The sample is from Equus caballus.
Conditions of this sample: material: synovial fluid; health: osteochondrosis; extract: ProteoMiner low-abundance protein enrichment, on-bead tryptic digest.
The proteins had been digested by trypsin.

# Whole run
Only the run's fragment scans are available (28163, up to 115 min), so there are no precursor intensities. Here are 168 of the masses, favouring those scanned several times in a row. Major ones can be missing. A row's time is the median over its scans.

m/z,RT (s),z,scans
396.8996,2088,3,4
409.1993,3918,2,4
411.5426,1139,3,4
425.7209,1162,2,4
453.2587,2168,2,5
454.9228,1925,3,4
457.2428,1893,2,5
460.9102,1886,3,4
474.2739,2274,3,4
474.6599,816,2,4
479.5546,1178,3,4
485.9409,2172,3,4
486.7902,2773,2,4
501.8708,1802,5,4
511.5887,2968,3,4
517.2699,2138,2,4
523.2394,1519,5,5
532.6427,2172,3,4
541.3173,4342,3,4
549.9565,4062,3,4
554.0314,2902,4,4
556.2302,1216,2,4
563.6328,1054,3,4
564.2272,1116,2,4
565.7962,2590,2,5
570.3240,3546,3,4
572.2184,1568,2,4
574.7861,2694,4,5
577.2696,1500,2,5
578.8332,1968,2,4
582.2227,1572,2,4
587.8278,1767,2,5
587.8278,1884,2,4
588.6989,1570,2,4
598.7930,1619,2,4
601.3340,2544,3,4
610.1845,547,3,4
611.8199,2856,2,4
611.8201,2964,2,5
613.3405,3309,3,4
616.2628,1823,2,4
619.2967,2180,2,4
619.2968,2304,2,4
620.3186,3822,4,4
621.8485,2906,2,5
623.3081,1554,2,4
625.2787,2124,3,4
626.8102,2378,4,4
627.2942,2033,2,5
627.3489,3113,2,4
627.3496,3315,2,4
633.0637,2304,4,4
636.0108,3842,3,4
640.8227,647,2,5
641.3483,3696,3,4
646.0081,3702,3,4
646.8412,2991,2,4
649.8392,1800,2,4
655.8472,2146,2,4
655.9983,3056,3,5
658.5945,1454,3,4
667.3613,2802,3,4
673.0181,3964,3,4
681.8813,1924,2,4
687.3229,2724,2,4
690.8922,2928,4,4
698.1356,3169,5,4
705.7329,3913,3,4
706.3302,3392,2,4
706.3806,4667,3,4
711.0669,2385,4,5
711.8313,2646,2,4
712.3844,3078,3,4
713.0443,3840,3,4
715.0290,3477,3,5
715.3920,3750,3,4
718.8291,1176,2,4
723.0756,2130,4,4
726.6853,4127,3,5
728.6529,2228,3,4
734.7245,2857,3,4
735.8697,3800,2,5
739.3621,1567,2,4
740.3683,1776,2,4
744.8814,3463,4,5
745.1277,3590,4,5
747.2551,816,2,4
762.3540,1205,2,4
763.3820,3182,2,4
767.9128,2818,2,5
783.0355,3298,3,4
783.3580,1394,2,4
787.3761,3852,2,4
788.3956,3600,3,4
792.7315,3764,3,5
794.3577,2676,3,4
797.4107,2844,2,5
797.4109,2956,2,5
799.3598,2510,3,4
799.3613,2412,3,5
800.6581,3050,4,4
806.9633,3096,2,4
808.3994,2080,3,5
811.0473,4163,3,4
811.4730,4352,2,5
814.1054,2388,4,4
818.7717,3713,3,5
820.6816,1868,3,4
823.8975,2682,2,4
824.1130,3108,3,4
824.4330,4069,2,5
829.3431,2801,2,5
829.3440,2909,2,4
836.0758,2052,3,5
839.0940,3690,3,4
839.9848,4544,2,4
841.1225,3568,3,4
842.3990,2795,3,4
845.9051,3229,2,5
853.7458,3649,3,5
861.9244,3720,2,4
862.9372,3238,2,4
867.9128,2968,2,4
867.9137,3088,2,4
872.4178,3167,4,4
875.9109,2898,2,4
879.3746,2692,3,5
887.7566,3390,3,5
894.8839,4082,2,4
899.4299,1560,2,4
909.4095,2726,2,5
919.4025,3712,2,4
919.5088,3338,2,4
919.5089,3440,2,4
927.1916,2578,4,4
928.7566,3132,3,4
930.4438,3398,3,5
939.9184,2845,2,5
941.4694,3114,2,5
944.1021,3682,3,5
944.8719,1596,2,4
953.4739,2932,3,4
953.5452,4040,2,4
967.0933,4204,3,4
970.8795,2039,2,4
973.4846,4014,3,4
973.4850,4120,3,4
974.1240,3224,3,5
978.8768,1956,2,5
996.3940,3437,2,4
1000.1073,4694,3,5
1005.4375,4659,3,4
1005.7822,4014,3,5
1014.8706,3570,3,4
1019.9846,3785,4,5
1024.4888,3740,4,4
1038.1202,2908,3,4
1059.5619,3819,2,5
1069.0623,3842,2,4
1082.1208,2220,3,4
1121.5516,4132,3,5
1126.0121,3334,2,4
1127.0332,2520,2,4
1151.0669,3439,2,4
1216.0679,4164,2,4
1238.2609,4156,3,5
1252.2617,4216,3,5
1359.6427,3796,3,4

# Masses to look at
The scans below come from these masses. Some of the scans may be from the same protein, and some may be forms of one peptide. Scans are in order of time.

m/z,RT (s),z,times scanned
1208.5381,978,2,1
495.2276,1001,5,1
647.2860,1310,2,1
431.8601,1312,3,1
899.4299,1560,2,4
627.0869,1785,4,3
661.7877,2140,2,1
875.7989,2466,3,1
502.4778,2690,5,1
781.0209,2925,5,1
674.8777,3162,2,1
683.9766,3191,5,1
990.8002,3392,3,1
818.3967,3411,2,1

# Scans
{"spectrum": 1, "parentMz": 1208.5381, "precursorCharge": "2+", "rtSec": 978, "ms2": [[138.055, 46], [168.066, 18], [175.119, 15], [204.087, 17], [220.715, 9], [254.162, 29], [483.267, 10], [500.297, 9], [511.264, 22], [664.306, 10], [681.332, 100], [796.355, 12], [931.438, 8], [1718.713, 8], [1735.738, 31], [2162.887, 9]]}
Assigned peaks: 175.119 = y1 +R, 681.332 = y5, 796.355 = y6 +N(+0.98), 2162.887 = y20, 254.162 = b2 +RP, 511.264 = b5 +GAE, 931.438 = b9, 1735.738 = b17, 664.306 = y5-NH3, 1718.713 = b17-NH3, 483.267 = a5
Ranking:
* RPGAEPGHEGSTGHSYN(+0.98)QYSQR (confidence 90%)

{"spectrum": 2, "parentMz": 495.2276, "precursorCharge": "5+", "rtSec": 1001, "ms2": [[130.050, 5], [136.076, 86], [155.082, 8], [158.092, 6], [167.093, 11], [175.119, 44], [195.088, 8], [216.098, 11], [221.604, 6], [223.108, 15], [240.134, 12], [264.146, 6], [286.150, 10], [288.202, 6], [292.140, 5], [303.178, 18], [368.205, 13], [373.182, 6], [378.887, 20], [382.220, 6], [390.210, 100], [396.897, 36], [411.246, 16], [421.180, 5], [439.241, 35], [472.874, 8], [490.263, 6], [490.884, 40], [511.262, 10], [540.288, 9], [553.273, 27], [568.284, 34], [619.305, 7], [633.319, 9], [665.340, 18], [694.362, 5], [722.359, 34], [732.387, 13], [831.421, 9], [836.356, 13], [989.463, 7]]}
Assigned peaks: 175.119 = y1 +R, 303.178 = y2 +Q, 390.210 = y3 +S, 553.273 = y4 +Y, 368.205 = b3 +(+57.02)-RPG, 439.241 = b4 +A, 568.284 = b5 +E, 665.340 = b6 +P, 722.359 = b7 +G, 158.092 = y1-NH3, 286.150 = y2-NH3, 373.182 = y3-NH3, 411.246 = a4, 540.288 = a5, 694.362 = a7, 155.082 = internal PG, 167.093 = internal GH-CO, 195.088 = internal GH, 216.098 = internal SQ, 292.140 = internal PGH, 421.180 = internal EPGH, 136.076 = immonium Y
Ranking:
* (+57.02)-RPGAEPGHEGSTGHSYNQYSQR (confidence 40%)
* other (confidence 60%)

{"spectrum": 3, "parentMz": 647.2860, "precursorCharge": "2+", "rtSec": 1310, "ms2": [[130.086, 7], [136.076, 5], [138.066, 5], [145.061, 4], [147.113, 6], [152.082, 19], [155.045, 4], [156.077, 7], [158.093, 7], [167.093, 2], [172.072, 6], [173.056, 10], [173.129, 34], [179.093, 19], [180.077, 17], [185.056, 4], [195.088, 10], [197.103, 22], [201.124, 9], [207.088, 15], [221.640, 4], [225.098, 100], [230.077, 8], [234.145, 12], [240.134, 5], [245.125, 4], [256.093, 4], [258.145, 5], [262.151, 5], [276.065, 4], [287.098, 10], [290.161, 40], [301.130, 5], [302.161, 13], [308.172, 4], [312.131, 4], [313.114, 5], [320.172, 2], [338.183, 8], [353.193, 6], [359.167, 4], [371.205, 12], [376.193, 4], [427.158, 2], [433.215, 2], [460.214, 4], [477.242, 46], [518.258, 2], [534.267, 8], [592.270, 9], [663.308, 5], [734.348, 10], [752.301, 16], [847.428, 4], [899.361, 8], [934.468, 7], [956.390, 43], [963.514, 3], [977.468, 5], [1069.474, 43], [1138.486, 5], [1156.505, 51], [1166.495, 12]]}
Assigned peaks: 262.151 = y2 +SR, 376.193 = y3 +N, 477.242 = y4 +T, 592.270 = y5 +D, 752.301 = y6 +C(+57.02), 899.361 = y7 +F, 956.390 = y8 +G, 1069.474 = y9 +L, 1156.505 = y10 +S, 225.098 = b2 +HS, 338.183 = b3 +L, 158.093 = y1-NH3, 245.125 = y2-NH3, 359.167 = y3-NH3, 460.214 = y4-NH3, 1138.486 = y10-H2O, 207.088 = b2-H2O, 320.172 = b3-H2O, 197.103 = a2, 173.129 = internal SL-CO, 201.124 = internal SL, 240.134 = internal SLG-H2O, 258.145 = internal SLG, 276.065 = internal C(+57.02)D
Ranking:
* HSLGFC(+57.02)DTNSR (confidence 99%)
Another precursor seems to contribute: DGGGASLAEYHSK/2 at m/z 646.30, with 147.113 = y1, 173.056 = b2, 230.077 = b3, 234.145 = y2, 287.098 = b4, 371.205 = y3, 534.267 = y4, 663.308 = y5, 734.348 = y6, 847.428 = y7, 934.468 = y8

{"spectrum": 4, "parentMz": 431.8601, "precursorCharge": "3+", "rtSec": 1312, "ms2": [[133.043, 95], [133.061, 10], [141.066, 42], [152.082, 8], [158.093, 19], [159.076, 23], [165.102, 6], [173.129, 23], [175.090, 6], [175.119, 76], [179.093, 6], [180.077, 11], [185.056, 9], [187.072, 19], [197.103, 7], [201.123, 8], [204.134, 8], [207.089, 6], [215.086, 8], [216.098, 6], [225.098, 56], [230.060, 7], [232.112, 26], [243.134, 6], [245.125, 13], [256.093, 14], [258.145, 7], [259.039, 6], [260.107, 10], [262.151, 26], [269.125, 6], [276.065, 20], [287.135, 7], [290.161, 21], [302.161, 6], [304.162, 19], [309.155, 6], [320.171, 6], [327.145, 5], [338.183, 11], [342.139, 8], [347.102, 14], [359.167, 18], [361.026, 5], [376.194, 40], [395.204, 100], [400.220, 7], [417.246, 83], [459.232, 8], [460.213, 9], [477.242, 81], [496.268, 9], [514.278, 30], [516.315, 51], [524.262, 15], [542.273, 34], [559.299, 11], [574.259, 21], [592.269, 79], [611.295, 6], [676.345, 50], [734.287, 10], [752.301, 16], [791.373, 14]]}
The same neutral mass as scan 3, in a different charge state and at about the same time. Recurring here: scan 3's b2, b3, y2, y3, y4, y5 and y6.
Assigned peaks: 175.119 = y1 +R, 262.151 = y2 +S, 376.194 = y3 +N, 477.242 = y4 +T, 592.269 = y5 +D, 752.301 = y6 +C(+57.02), 225.098 = b2 +HS, 338.183 = b3 +L, 395.204 = b4 +G, 542.273 = b5 +F, 158.093 = y1-NH3, 245.125 = y2-NH3, 359.167 = y3-NH3, 459.232 = y4-H2O, 460.213 = y4-NH3, 574.259 = y5-H2O, 734.287 = y6-H2O, 207.089 = b2-H2O, 320.171 = b3-H2O, 524.262 = b5-H2O, 197.103 = a2, 514.278 = a5, 173.129 = internal SL-CO, 201.123 = internal SL, 216.098 = internal TN, 258.145 = internal SLG, 276.065 = internal C(+57.02)D, 133.043 = immonium C(cam)
Ranking:
* HSLGFC(+57.02)DTNSR (confidence 99%)
Another precursor seems to contribute: ADC(+57.02)VLER/2 at m/z 431.71, with 187.072 = b2, 304.162 = y2, 347.102 = b3, 417.246 = y3, 516.315 = y4, 676.345 = y5, 791.373 = y6

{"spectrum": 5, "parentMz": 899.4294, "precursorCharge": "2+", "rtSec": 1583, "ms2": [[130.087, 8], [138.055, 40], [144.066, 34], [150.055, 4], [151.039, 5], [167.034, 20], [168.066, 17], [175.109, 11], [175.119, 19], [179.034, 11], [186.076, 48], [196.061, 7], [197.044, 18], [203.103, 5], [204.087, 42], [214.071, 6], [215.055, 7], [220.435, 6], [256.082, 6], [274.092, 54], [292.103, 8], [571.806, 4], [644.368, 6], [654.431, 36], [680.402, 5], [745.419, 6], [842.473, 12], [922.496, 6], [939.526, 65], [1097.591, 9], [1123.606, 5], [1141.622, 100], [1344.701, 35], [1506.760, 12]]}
Assigned peaks: 175.119 = y1 +R, 644.368 = y6, 745.419 = y7 +T, 842.473 = y8 +P, 939.526 = y9 +P, 203.103 = b2 +TT, 922.496 = y9-NH3, 175.109 = a2, 138.055 = HexNAc fragment, 144.066 = HexNAc fragment, 168.066 = HexNAc-2H2O, 186.076 = HexNAc-H2O, 204.087 = HexNAc, 274.092 = NeuAc-H2O, 292.103 = NeuAc, 1141.622 = Y0, 1344.701 = Y1
Ranking:
* TTPPTTATPVR with O-linked sugar of composition HexNAc1Hex1NeuAc1 (+656.228 Da) (unlocalised) (confidence 90%)

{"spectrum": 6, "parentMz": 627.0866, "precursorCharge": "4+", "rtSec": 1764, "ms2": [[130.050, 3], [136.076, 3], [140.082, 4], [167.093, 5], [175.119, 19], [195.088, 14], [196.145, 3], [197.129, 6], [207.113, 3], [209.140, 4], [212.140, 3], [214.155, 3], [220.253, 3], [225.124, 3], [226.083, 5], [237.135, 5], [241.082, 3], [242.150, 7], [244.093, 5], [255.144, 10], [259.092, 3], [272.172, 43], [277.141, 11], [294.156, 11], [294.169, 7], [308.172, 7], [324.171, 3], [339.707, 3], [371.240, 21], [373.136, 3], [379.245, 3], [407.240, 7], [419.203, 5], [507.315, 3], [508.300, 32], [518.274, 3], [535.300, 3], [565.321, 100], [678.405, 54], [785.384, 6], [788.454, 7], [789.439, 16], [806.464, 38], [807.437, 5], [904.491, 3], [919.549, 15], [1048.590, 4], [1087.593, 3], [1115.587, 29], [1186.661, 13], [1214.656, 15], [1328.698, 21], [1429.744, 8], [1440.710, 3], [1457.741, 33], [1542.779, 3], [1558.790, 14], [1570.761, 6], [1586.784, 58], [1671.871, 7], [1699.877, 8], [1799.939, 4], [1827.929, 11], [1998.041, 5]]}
Assigned peaks: 175.119 = y1 +R, 272.172 = y2 +P, 371.240 = y3 +V, 508.300 = y4 +H, 565.321 = y5 +G, 678.405 = y6 +I, 339.707 = y6²⁺, 806.464 = y7 +Q, 919.549 = y8 +I, 1048.590 = y9 +E, 294.169 = b2 +HR, 807.437 = b6, 904.491 = b7 +P, 1115.587 = b9 +PN, 1214.656 = b10 +V, 1328.698 = b11 +N, 1457.741 = b12 +E, 1586.784 = b13 +E, 1699.877 = b14 +I, 1827.929 = b15 +Q, 1998.041 = b17 +IG, 255.144 = y2-NH3, 277.141 = b2-NH3, 1440.710 = b12-NH3, 785.384 = b13-NH3²⁺, 1087.593 = a9, 1186.661 = a10, 1429.744 = a12, 1558.790 = a13, 1671.871 = a14, 1799.939 = a15, 167.093 = internal GH-CO, 195.088 = internal GH, 197.129 = internal VP, 209.140 = internal HV-CO, 214.155 = internal IQ-CO, 226.083 = internal NE-H2O, 237.135 = internal HV, 241.082 = internal EE-H2O, 242.150 = internal IQ, 244.093 = internal NE, 259.092 = internal EE, 294.156 = internal GHV, 308.172 = internal IGH, 373.136 = internal NEE, 407.240 = internal IGHV, 507.315 = internal RPRP, 136.076 = immonium Y
Ranking:
* HRPRPYPPNVNEEIQIGHVPR (confidence 99%)

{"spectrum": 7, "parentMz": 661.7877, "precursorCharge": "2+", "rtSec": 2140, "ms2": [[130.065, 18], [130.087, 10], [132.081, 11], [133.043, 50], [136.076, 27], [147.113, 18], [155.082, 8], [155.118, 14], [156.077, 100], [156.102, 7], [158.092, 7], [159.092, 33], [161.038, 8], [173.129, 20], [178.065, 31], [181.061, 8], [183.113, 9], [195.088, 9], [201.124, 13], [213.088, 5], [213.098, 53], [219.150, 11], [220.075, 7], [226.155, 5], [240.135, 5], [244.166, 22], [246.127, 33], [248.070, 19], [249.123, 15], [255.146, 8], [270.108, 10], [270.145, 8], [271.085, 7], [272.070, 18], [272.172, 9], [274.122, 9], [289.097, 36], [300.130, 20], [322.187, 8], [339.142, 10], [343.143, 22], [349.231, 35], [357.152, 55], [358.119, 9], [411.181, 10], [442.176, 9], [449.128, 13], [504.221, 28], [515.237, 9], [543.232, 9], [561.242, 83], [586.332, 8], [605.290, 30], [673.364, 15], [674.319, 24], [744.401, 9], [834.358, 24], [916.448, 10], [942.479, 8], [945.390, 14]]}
Assigned peaks: 156.077 = y1 +H, 213.098 = y2 +G, 300.130 = y3 +S, 357.152 = y4 +G, 504.221 = y5 +F, 561.242 = y6 +G, 834.358 = y8 +C(+57.02)L, 201.124 = b2 +LS, 195.088 = y2-H2O, 339.142 = y4-H2O, 543.232 = y6-H2O, 945.390 = y9-NH3, 183.113 = b2-H2O, 343.143 = b3-H2O, 173.129 = a2, 220.075 = internal SC(+57.02)-CO, 246.127 = internal C(+57.02)L-CO, 248.070 = internal SC(+57.02), 274.122 = internal C(+57.02)L, 289.097 = internal C(+57.02)Q, 449.128 = internal C(+57.02)QC(+57.02), 133.043 = immonium C(cam)
Ranking:
* LSC(+57.02)QC(+57.02)LGFGSGH (confidence 99%)

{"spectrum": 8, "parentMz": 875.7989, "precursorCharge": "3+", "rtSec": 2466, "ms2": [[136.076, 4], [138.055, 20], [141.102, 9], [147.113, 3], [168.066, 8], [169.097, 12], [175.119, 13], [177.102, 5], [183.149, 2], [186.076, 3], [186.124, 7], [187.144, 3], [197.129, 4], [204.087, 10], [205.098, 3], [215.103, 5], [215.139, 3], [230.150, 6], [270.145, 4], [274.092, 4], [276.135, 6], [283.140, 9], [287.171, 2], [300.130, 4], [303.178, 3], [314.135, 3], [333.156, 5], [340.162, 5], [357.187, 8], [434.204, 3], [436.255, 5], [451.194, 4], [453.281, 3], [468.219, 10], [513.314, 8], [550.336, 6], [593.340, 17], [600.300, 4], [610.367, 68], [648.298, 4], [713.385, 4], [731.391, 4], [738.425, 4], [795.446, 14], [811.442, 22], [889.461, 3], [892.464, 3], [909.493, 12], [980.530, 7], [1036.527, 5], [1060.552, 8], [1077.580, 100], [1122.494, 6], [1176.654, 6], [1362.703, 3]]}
Assigned peaks: 175.119 = y1 +R, 303.178 = y2 +Q, 513.314 = y4 +PI, 610.367 = y5 +P, 738.425 = y6 +Q, 795.446 = y7 +G, 909.493 = y8 +N, 980.530 = y9 +A, 1077.580 = y10 +P, 1176.654 = y11 +V, 1362.703 = y13 +DA, 287.171 = b2 +(+57.02)-TK, 731.391 = b6, 889.461 = b8 +TG, 1036.527 = b9 +F, 593.340 = y5-NH3, 892.464 = y8-NH3, 1060.552 = y10-NH3, 270.145 = b2-NH3, 600.300 = b5-H2O, 713.385 = b6-H2O, 141.102 = internal PA-CO, 169.097 = internal PA, 177.102 = internal GF-CO, 187.144 = internal TI-CO, 197.129 = internal VP, 205.098 = internal GF, 215.103 = internal VD, 215.139 = internal TI, 230.150 = internal KT, 276.135 = internal FQ, 283.140 = internal PAN, 300.130 = internal NGQ, 333.156 = internal GFQ, 340.162 = internal PANG, 434.204 = internal TGFQ, 436.255 = internal QPPI, 468.219 = internal PANGQ
Ranking:
* (+57.02)-TKTETITGFQVDAVPANGQPPIQR (confidence 40%)
* other (confidence 60%)

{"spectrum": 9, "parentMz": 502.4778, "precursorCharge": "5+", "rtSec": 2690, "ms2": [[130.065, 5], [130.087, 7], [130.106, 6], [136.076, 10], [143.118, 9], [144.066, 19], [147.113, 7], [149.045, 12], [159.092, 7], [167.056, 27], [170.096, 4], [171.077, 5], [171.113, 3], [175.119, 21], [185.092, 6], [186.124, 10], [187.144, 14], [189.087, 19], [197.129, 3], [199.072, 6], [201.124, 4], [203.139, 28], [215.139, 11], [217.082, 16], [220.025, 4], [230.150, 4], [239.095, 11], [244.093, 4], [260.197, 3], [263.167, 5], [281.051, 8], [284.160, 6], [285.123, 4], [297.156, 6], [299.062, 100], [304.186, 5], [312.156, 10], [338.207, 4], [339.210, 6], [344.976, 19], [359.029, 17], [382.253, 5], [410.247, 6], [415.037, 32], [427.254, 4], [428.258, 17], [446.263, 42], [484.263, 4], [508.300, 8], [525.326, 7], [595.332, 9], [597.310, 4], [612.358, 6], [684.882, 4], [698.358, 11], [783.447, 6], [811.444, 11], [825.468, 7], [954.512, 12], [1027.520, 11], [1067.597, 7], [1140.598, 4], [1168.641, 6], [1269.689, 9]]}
Assigned peaks: 175.119 = y1 +R, 525.326 = y4 +PPR, 263.167 = y4²⁺, 612.358 = y5 +S, 825.468 = y7 +NV, 954.512 = y8 +E, 1067.597 = y9 +L, 1168.641 = y10 +T, 1269.689 = y11 +T, 684.882 = y12²⁺ +V, 217.082 = b2 +DT, 1027.520 = b10, 1140.598 = b11 +I, 508.300 = y4-NH3, 595.332 = y5-NH3, 199.072 = b2-H2O, 312.156 = b3-H2O, 189.087 = a2, 284.160 = internal VSP, 297.156 = internal PAQ
Ranking:
* DTLTSRPAQGIVTTLENVSPPRR (confidence 99%)

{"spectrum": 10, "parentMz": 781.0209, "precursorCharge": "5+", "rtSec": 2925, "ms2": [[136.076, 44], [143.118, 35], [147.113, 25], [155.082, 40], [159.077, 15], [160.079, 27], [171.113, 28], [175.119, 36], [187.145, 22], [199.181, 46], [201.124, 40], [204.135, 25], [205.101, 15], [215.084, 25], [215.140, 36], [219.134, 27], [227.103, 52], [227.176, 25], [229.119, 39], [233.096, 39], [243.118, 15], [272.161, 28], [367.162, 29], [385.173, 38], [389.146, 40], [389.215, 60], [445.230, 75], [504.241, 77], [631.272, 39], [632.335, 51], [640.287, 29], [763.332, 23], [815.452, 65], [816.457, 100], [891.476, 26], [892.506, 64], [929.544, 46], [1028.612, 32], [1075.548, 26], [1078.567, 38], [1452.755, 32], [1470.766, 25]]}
Assigned peaks: 147.113 = y1 +K, 389.215 = y3 +NQ, 504.241 = y4 +N(+0.98), 632.335 = y5 +K, 816.457 = y7 +AI, 929.544 = y8 +I, 1028.612 = y9 +V, 229.119 = b2 +EV, 815.452 = b7, 1470.766 = b14, 1452.755 = b14-H2O, 201.124 = a2, 272.161 = internal ITG, 385.173 = internal EPGT, 136.076 = immonium Y
Ranking:
* EVVPRPHPGVTEATITGLEPGTEYTIQVIAIKN(+0.98)NQK (confidence 60%)
* EVVPRPHPGVTEATITGLEPGTEYTIQVIAIKNNQ(+0.98)K (confidence 10%)
* EVVPRPHPGVTEATITGLEPGTEYTIQVIAIKNN(+0.98)QK (confidence 10%)
* other (confidence 20%)

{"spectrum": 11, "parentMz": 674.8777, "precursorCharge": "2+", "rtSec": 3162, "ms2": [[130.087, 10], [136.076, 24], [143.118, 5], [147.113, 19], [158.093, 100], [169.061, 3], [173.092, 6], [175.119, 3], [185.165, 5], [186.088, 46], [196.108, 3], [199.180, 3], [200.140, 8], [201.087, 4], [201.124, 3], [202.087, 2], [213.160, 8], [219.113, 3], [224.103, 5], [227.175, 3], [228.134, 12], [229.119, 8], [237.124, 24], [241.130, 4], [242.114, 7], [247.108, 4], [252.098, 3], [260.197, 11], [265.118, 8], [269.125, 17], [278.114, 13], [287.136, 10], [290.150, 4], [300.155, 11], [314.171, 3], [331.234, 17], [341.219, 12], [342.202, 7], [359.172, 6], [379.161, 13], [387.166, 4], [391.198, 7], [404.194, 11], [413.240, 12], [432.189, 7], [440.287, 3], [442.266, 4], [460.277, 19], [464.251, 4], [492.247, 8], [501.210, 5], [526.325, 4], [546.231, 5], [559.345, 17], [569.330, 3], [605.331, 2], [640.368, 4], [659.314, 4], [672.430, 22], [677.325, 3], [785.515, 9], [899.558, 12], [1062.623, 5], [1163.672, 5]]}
Assigned peaks: 147.113 = y1 +K, 260.197 = y2 +L, 331.234 = y3 +A, 460.277 = y4 +E, 559.345 = y5 +V, 672.430 = y6 +I, 785.515 = y7 +I, 899.558 = y8 +N, 1062.623 = y9 +Y, 1163.672 = y10 +T, 186.088 = b2 +(+57.02)-GA, 287.136 = b3 +T, 677.325 = b6 +YNI, 130.087 = y1-NH3, 442.266 = y4-H2O, 269.125 = b3-H2O, 432.189 = b4-H2O, 546.231 = b5-H2O, 659.314 = b6-H2O, 158.093 = a2, 173.092 = internal AT, 185.165 = internal IV-CO, 199.180 = internal II-CO, 200.140 = internal NI-CO, 201.087 = internal EA, 201.124 = internal VE-CO, 213.160 = internal IV, 227.175 = internal II, 228.134 = internal NI, 229.119 = internal VE, 237.124 = internal TY-CO, 247.108 = internal TY-H2O, 265.118 = internal TY, 278.114 = internal YN, 300.155 = internal VEA, 314.171 = internal EAL, 341.219 = internal NII, 342.202 = internal IVE, 379.161 = internal TYN, 391.198 = internal YNI, 413.240 = internal IVEA, 440.287 = internal NIIV, 492.247 = internal TYNI, 136.076 = immonium Y
Ranking:
* (+57.02)-GATYNIIVEALK (confidence 65%)
* other (confidence 35%)

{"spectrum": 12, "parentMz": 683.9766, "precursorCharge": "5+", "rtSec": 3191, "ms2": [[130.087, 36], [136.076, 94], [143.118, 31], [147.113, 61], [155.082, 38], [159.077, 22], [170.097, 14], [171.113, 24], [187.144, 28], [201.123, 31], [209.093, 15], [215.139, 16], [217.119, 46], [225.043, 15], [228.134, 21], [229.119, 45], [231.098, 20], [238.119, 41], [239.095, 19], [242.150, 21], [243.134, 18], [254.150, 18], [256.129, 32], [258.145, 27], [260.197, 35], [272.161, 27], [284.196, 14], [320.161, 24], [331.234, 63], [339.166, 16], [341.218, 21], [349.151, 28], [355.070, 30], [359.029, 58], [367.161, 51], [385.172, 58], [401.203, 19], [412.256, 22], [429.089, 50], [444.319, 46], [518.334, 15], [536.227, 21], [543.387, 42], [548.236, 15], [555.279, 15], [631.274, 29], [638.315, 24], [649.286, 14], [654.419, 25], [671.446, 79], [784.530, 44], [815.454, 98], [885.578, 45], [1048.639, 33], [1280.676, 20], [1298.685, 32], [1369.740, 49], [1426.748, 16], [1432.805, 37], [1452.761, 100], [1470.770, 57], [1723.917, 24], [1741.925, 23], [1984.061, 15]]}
Assigned peaks: 147.113 = y1 +K, 260.197 = y2 +I, 331.234 = y3 +A, 444.319 = y4 +I, 543.387 = y5 +V, 671.446 = y6 +Q, 784.530 = y7 +I, 885.578 = y8 +T, 1048.639 = y9 +Y, 1432.805 = y13, 229.119 = b2 +EV, 815.454 = b7, 1298.685 = b12, 1470.770 = b14 +AT, 1741.925 = b17 +ITG, 1984.061 = b19 +LE, 130.087 = y1-NH3, 654.419 = y6-NH3, 1280.676 = b12-H2O, 1452.761 = b14-H2O, 1723.917 = b17-H2O, 201.123 = a2, 143.118 = internal GL-CO, 155.082 = internal PG, 159.077 = internal TG, 171.113 = internal GL, 187.144 = internal TI-CO, 215.139 = internal TI, 228.134 = internal QV, 231.098 = internal TE, 238.119 = internal PGT-H2O, 242.150 = internal IQ, 243.134 = internal LE, 254.150 = internal PGV, 256.129 = internal PGT, 258.145 = internal GVT, 272.161 = internal ITG, 284.196 = internal VIA, 341.218 = internal IQV, 385.172 = internal EPGT, 401.203 = internal VTEA, 412.256 = internal QVIA, 548.236 = internal PGTEY, 555.279 = internal PGVTEA, 649.286 = internal PGTEYT, 136.076 = immonium Y
Ranking:
* EVVPRPHPGVTEATITGLEPGTEYTIQVIAIK (confidence 99%)

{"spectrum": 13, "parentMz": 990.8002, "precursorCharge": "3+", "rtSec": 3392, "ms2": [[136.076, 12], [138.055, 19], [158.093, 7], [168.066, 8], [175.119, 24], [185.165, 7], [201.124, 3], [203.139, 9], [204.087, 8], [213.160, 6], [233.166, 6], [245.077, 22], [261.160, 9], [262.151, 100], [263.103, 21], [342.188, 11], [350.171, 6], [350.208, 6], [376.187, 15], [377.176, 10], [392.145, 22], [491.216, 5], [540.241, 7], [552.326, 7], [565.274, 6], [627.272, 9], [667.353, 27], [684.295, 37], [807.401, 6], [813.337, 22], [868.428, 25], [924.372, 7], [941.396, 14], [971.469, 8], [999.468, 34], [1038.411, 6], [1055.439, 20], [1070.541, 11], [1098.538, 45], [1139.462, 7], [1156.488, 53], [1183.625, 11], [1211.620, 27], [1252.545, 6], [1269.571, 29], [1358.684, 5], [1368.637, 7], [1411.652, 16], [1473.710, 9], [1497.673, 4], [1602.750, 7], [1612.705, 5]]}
Assigned peaks: 175.119 = y1 +R, 262.151 = y2 +S, 377.176 = y3 +D, 540.241 = y4 +Y, 627.272 = y5 +S, 684.295 = y6 +G, 813.337 = y7 +E, 941.396 = y8 +Q, 1055.439 = y9 +N, 1156.488 = y10 +T, 1269.571 = y11 +I, 1368.637 = y12 +V, 1497.673 = y13 +E, 1612.705 = y14 +D, 342.188 = b3 +RNA, 552.326 = b5 +PL, 667.353 = b6 +D, 868.428 = b8 +SN, 999.468 = b9 +M, 1098.538 = b10 +V, 1211.620 = b11 +I, 1358.684 = b12 +F, 1473.710 = b13 +D, 1602.750 = b14 +E, 158.093 = y1-NH3, 924.372 = y8-NH3, 1038.411 = y9-NH3, 1139.462 = y10-NH3, 1252.545 = y11-NH3, 971.469 = a9, 1070.541 = a10, 1183.625 = a11, 185.165 = internal VI-CO, 213.160 = internal VI, 233.166 = internal IF-CO, 245.077 = internal DE, 261.160 = internal IF, 263.103 = internal FD, 376.187 = internal IFD, 392.145 = internal FDE, 491.216 = internal FDEV, 136.076 = immonium Y
Ranking:
* RNAPLDSNMVIFDEVITNQEGSYDSR (confidence 99%)

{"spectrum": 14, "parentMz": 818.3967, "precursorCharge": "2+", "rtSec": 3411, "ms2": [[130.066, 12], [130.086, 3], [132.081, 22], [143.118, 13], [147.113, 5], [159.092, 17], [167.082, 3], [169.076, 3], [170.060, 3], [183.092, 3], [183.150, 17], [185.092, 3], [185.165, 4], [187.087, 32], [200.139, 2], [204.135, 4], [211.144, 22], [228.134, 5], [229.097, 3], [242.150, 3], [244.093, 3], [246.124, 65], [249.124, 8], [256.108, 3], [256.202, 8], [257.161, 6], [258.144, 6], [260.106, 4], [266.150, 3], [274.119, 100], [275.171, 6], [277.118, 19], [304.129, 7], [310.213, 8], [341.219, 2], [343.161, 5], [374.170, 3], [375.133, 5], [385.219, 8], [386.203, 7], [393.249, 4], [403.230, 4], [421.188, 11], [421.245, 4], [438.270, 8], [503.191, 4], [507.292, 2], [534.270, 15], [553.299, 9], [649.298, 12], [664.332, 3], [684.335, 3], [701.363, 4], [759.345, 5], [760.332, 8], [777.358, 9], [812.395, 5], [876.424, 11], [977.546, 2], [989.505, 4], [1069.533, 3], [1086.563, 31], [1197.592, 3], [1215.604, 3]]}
Assigned peaks: 147.113 = y1 +K, 275.171 = y2 +Q, 403.230 = y3 +Q, 534.270 = y4 +M, 649.298 = y5 +D, 777.358 = y6 +Q, 876.424 = y7 +V, 989.505 = y8 +L, 1086.563 = y9 +P, 1215.604 = y10 +E, 274.119 = b2 +SW, 421.188 = b3 +F, 130.086 = y1-NH3, 257.161 = y2-H2O, 258.144 = y2-NH3, 385.219 = y3-H2O, 386.203 = y3-NH3, 759.345 = y6-H2O, 760.332 = y6-NH3, 1069.533 = y9-NH3, 1197.592 = y10-H2O, 256.108 = b2-H2O, 246.124 = a2, 183.150 = internal PL-CO, 200.139 = internal VQ-CO, 211.144 = internal PL, 228.134 = internal VQ, 244.093 = internal QD, 249.124 = internal FE-CO, 260.106 = internal MQ, 277.118 = internal FE, 310.213 = internal PLV, 341.219 = internal LVQ, 343.161 = internal VQD, 374.170 = internal FEP, 375.133 = internal QDM, 438.270 = internal PLVQ, 503.191 = internal QDMQ, 553.299 = internal PLVQD, 684.335 = internal PLVQDM, 159.092 = immonium W
Ranking:
* SWFEPLVQDMQQK (confidence 99%)

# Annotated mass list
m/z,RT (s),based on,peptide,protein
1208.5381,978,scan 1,RPGAEPGHEGSTGHSYN(+0.98)QYSQR,FN1
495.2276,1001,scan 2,(+57.02)-RPGAEPGHEGSTGHSYNQYSQR (only a guess),"FN1, if the peptide is right"
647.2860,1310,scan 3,HSLGFC(+57.02)DTNSR,C1QA
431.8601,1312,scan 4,HSLGFC(+57.02)DTNSR,C1QA
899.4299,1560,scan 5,"TTPPTTATPVR, carrying O-linked sugar of composition HexNAc1Hex1NeuAc1 (+656.228 Da) at an undetermined site",FN1
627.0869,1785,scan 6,HRPRPYPPNVNEEIQIGHVPR,FN1
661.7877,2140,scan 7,LSC(+57.02)QC(+57.02)LGFGSGH,FN1
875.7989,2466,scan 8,(+57.02)-TKTETITGFQVDAVPANGQPPIQR (only a guess),"FN1, if the peptide is right"
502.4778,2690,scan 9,DTLTSRPAQGIVTTLENVSPPRR,FN1
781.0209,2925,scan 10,EVVPRPHPGVTEATITGLEPGTEYTIQVIAIKN(+0.98)NQK (site uncertain),FN1
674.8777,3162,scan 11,(+57.02)-GATYNIIVEALK (uncertain),"FN1, if the peptide is right"
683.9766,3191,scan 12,EVVPRPHPGVTEATITGLEPGTEYTIQVIAIK,FN1
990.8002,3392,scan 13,RNAPLDSNMVIFDEVITNQEGSYDSR,C1QA
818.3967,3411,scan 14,SWFEPLVQDMQQK,APOE

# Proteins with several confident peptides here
- Scans 1, 5, 6, 7, 9, 10 and 12: 7 peptides of Fibronectin (FN1, Q28377). These scans cover residues 1888-1910, 2037-2072, 2151-2182, 2322-2333 and 2426-2447 of its 2477 residues. Scans 2, 8 and 11 may belong here too.
- Scans 3, 4 and 13: 2 peptides of Complement C1q subcomponent subunit A (C1QA, A0A9L0RPF6). These scans cover residues 197-222 and 260-270 of its 318 residues.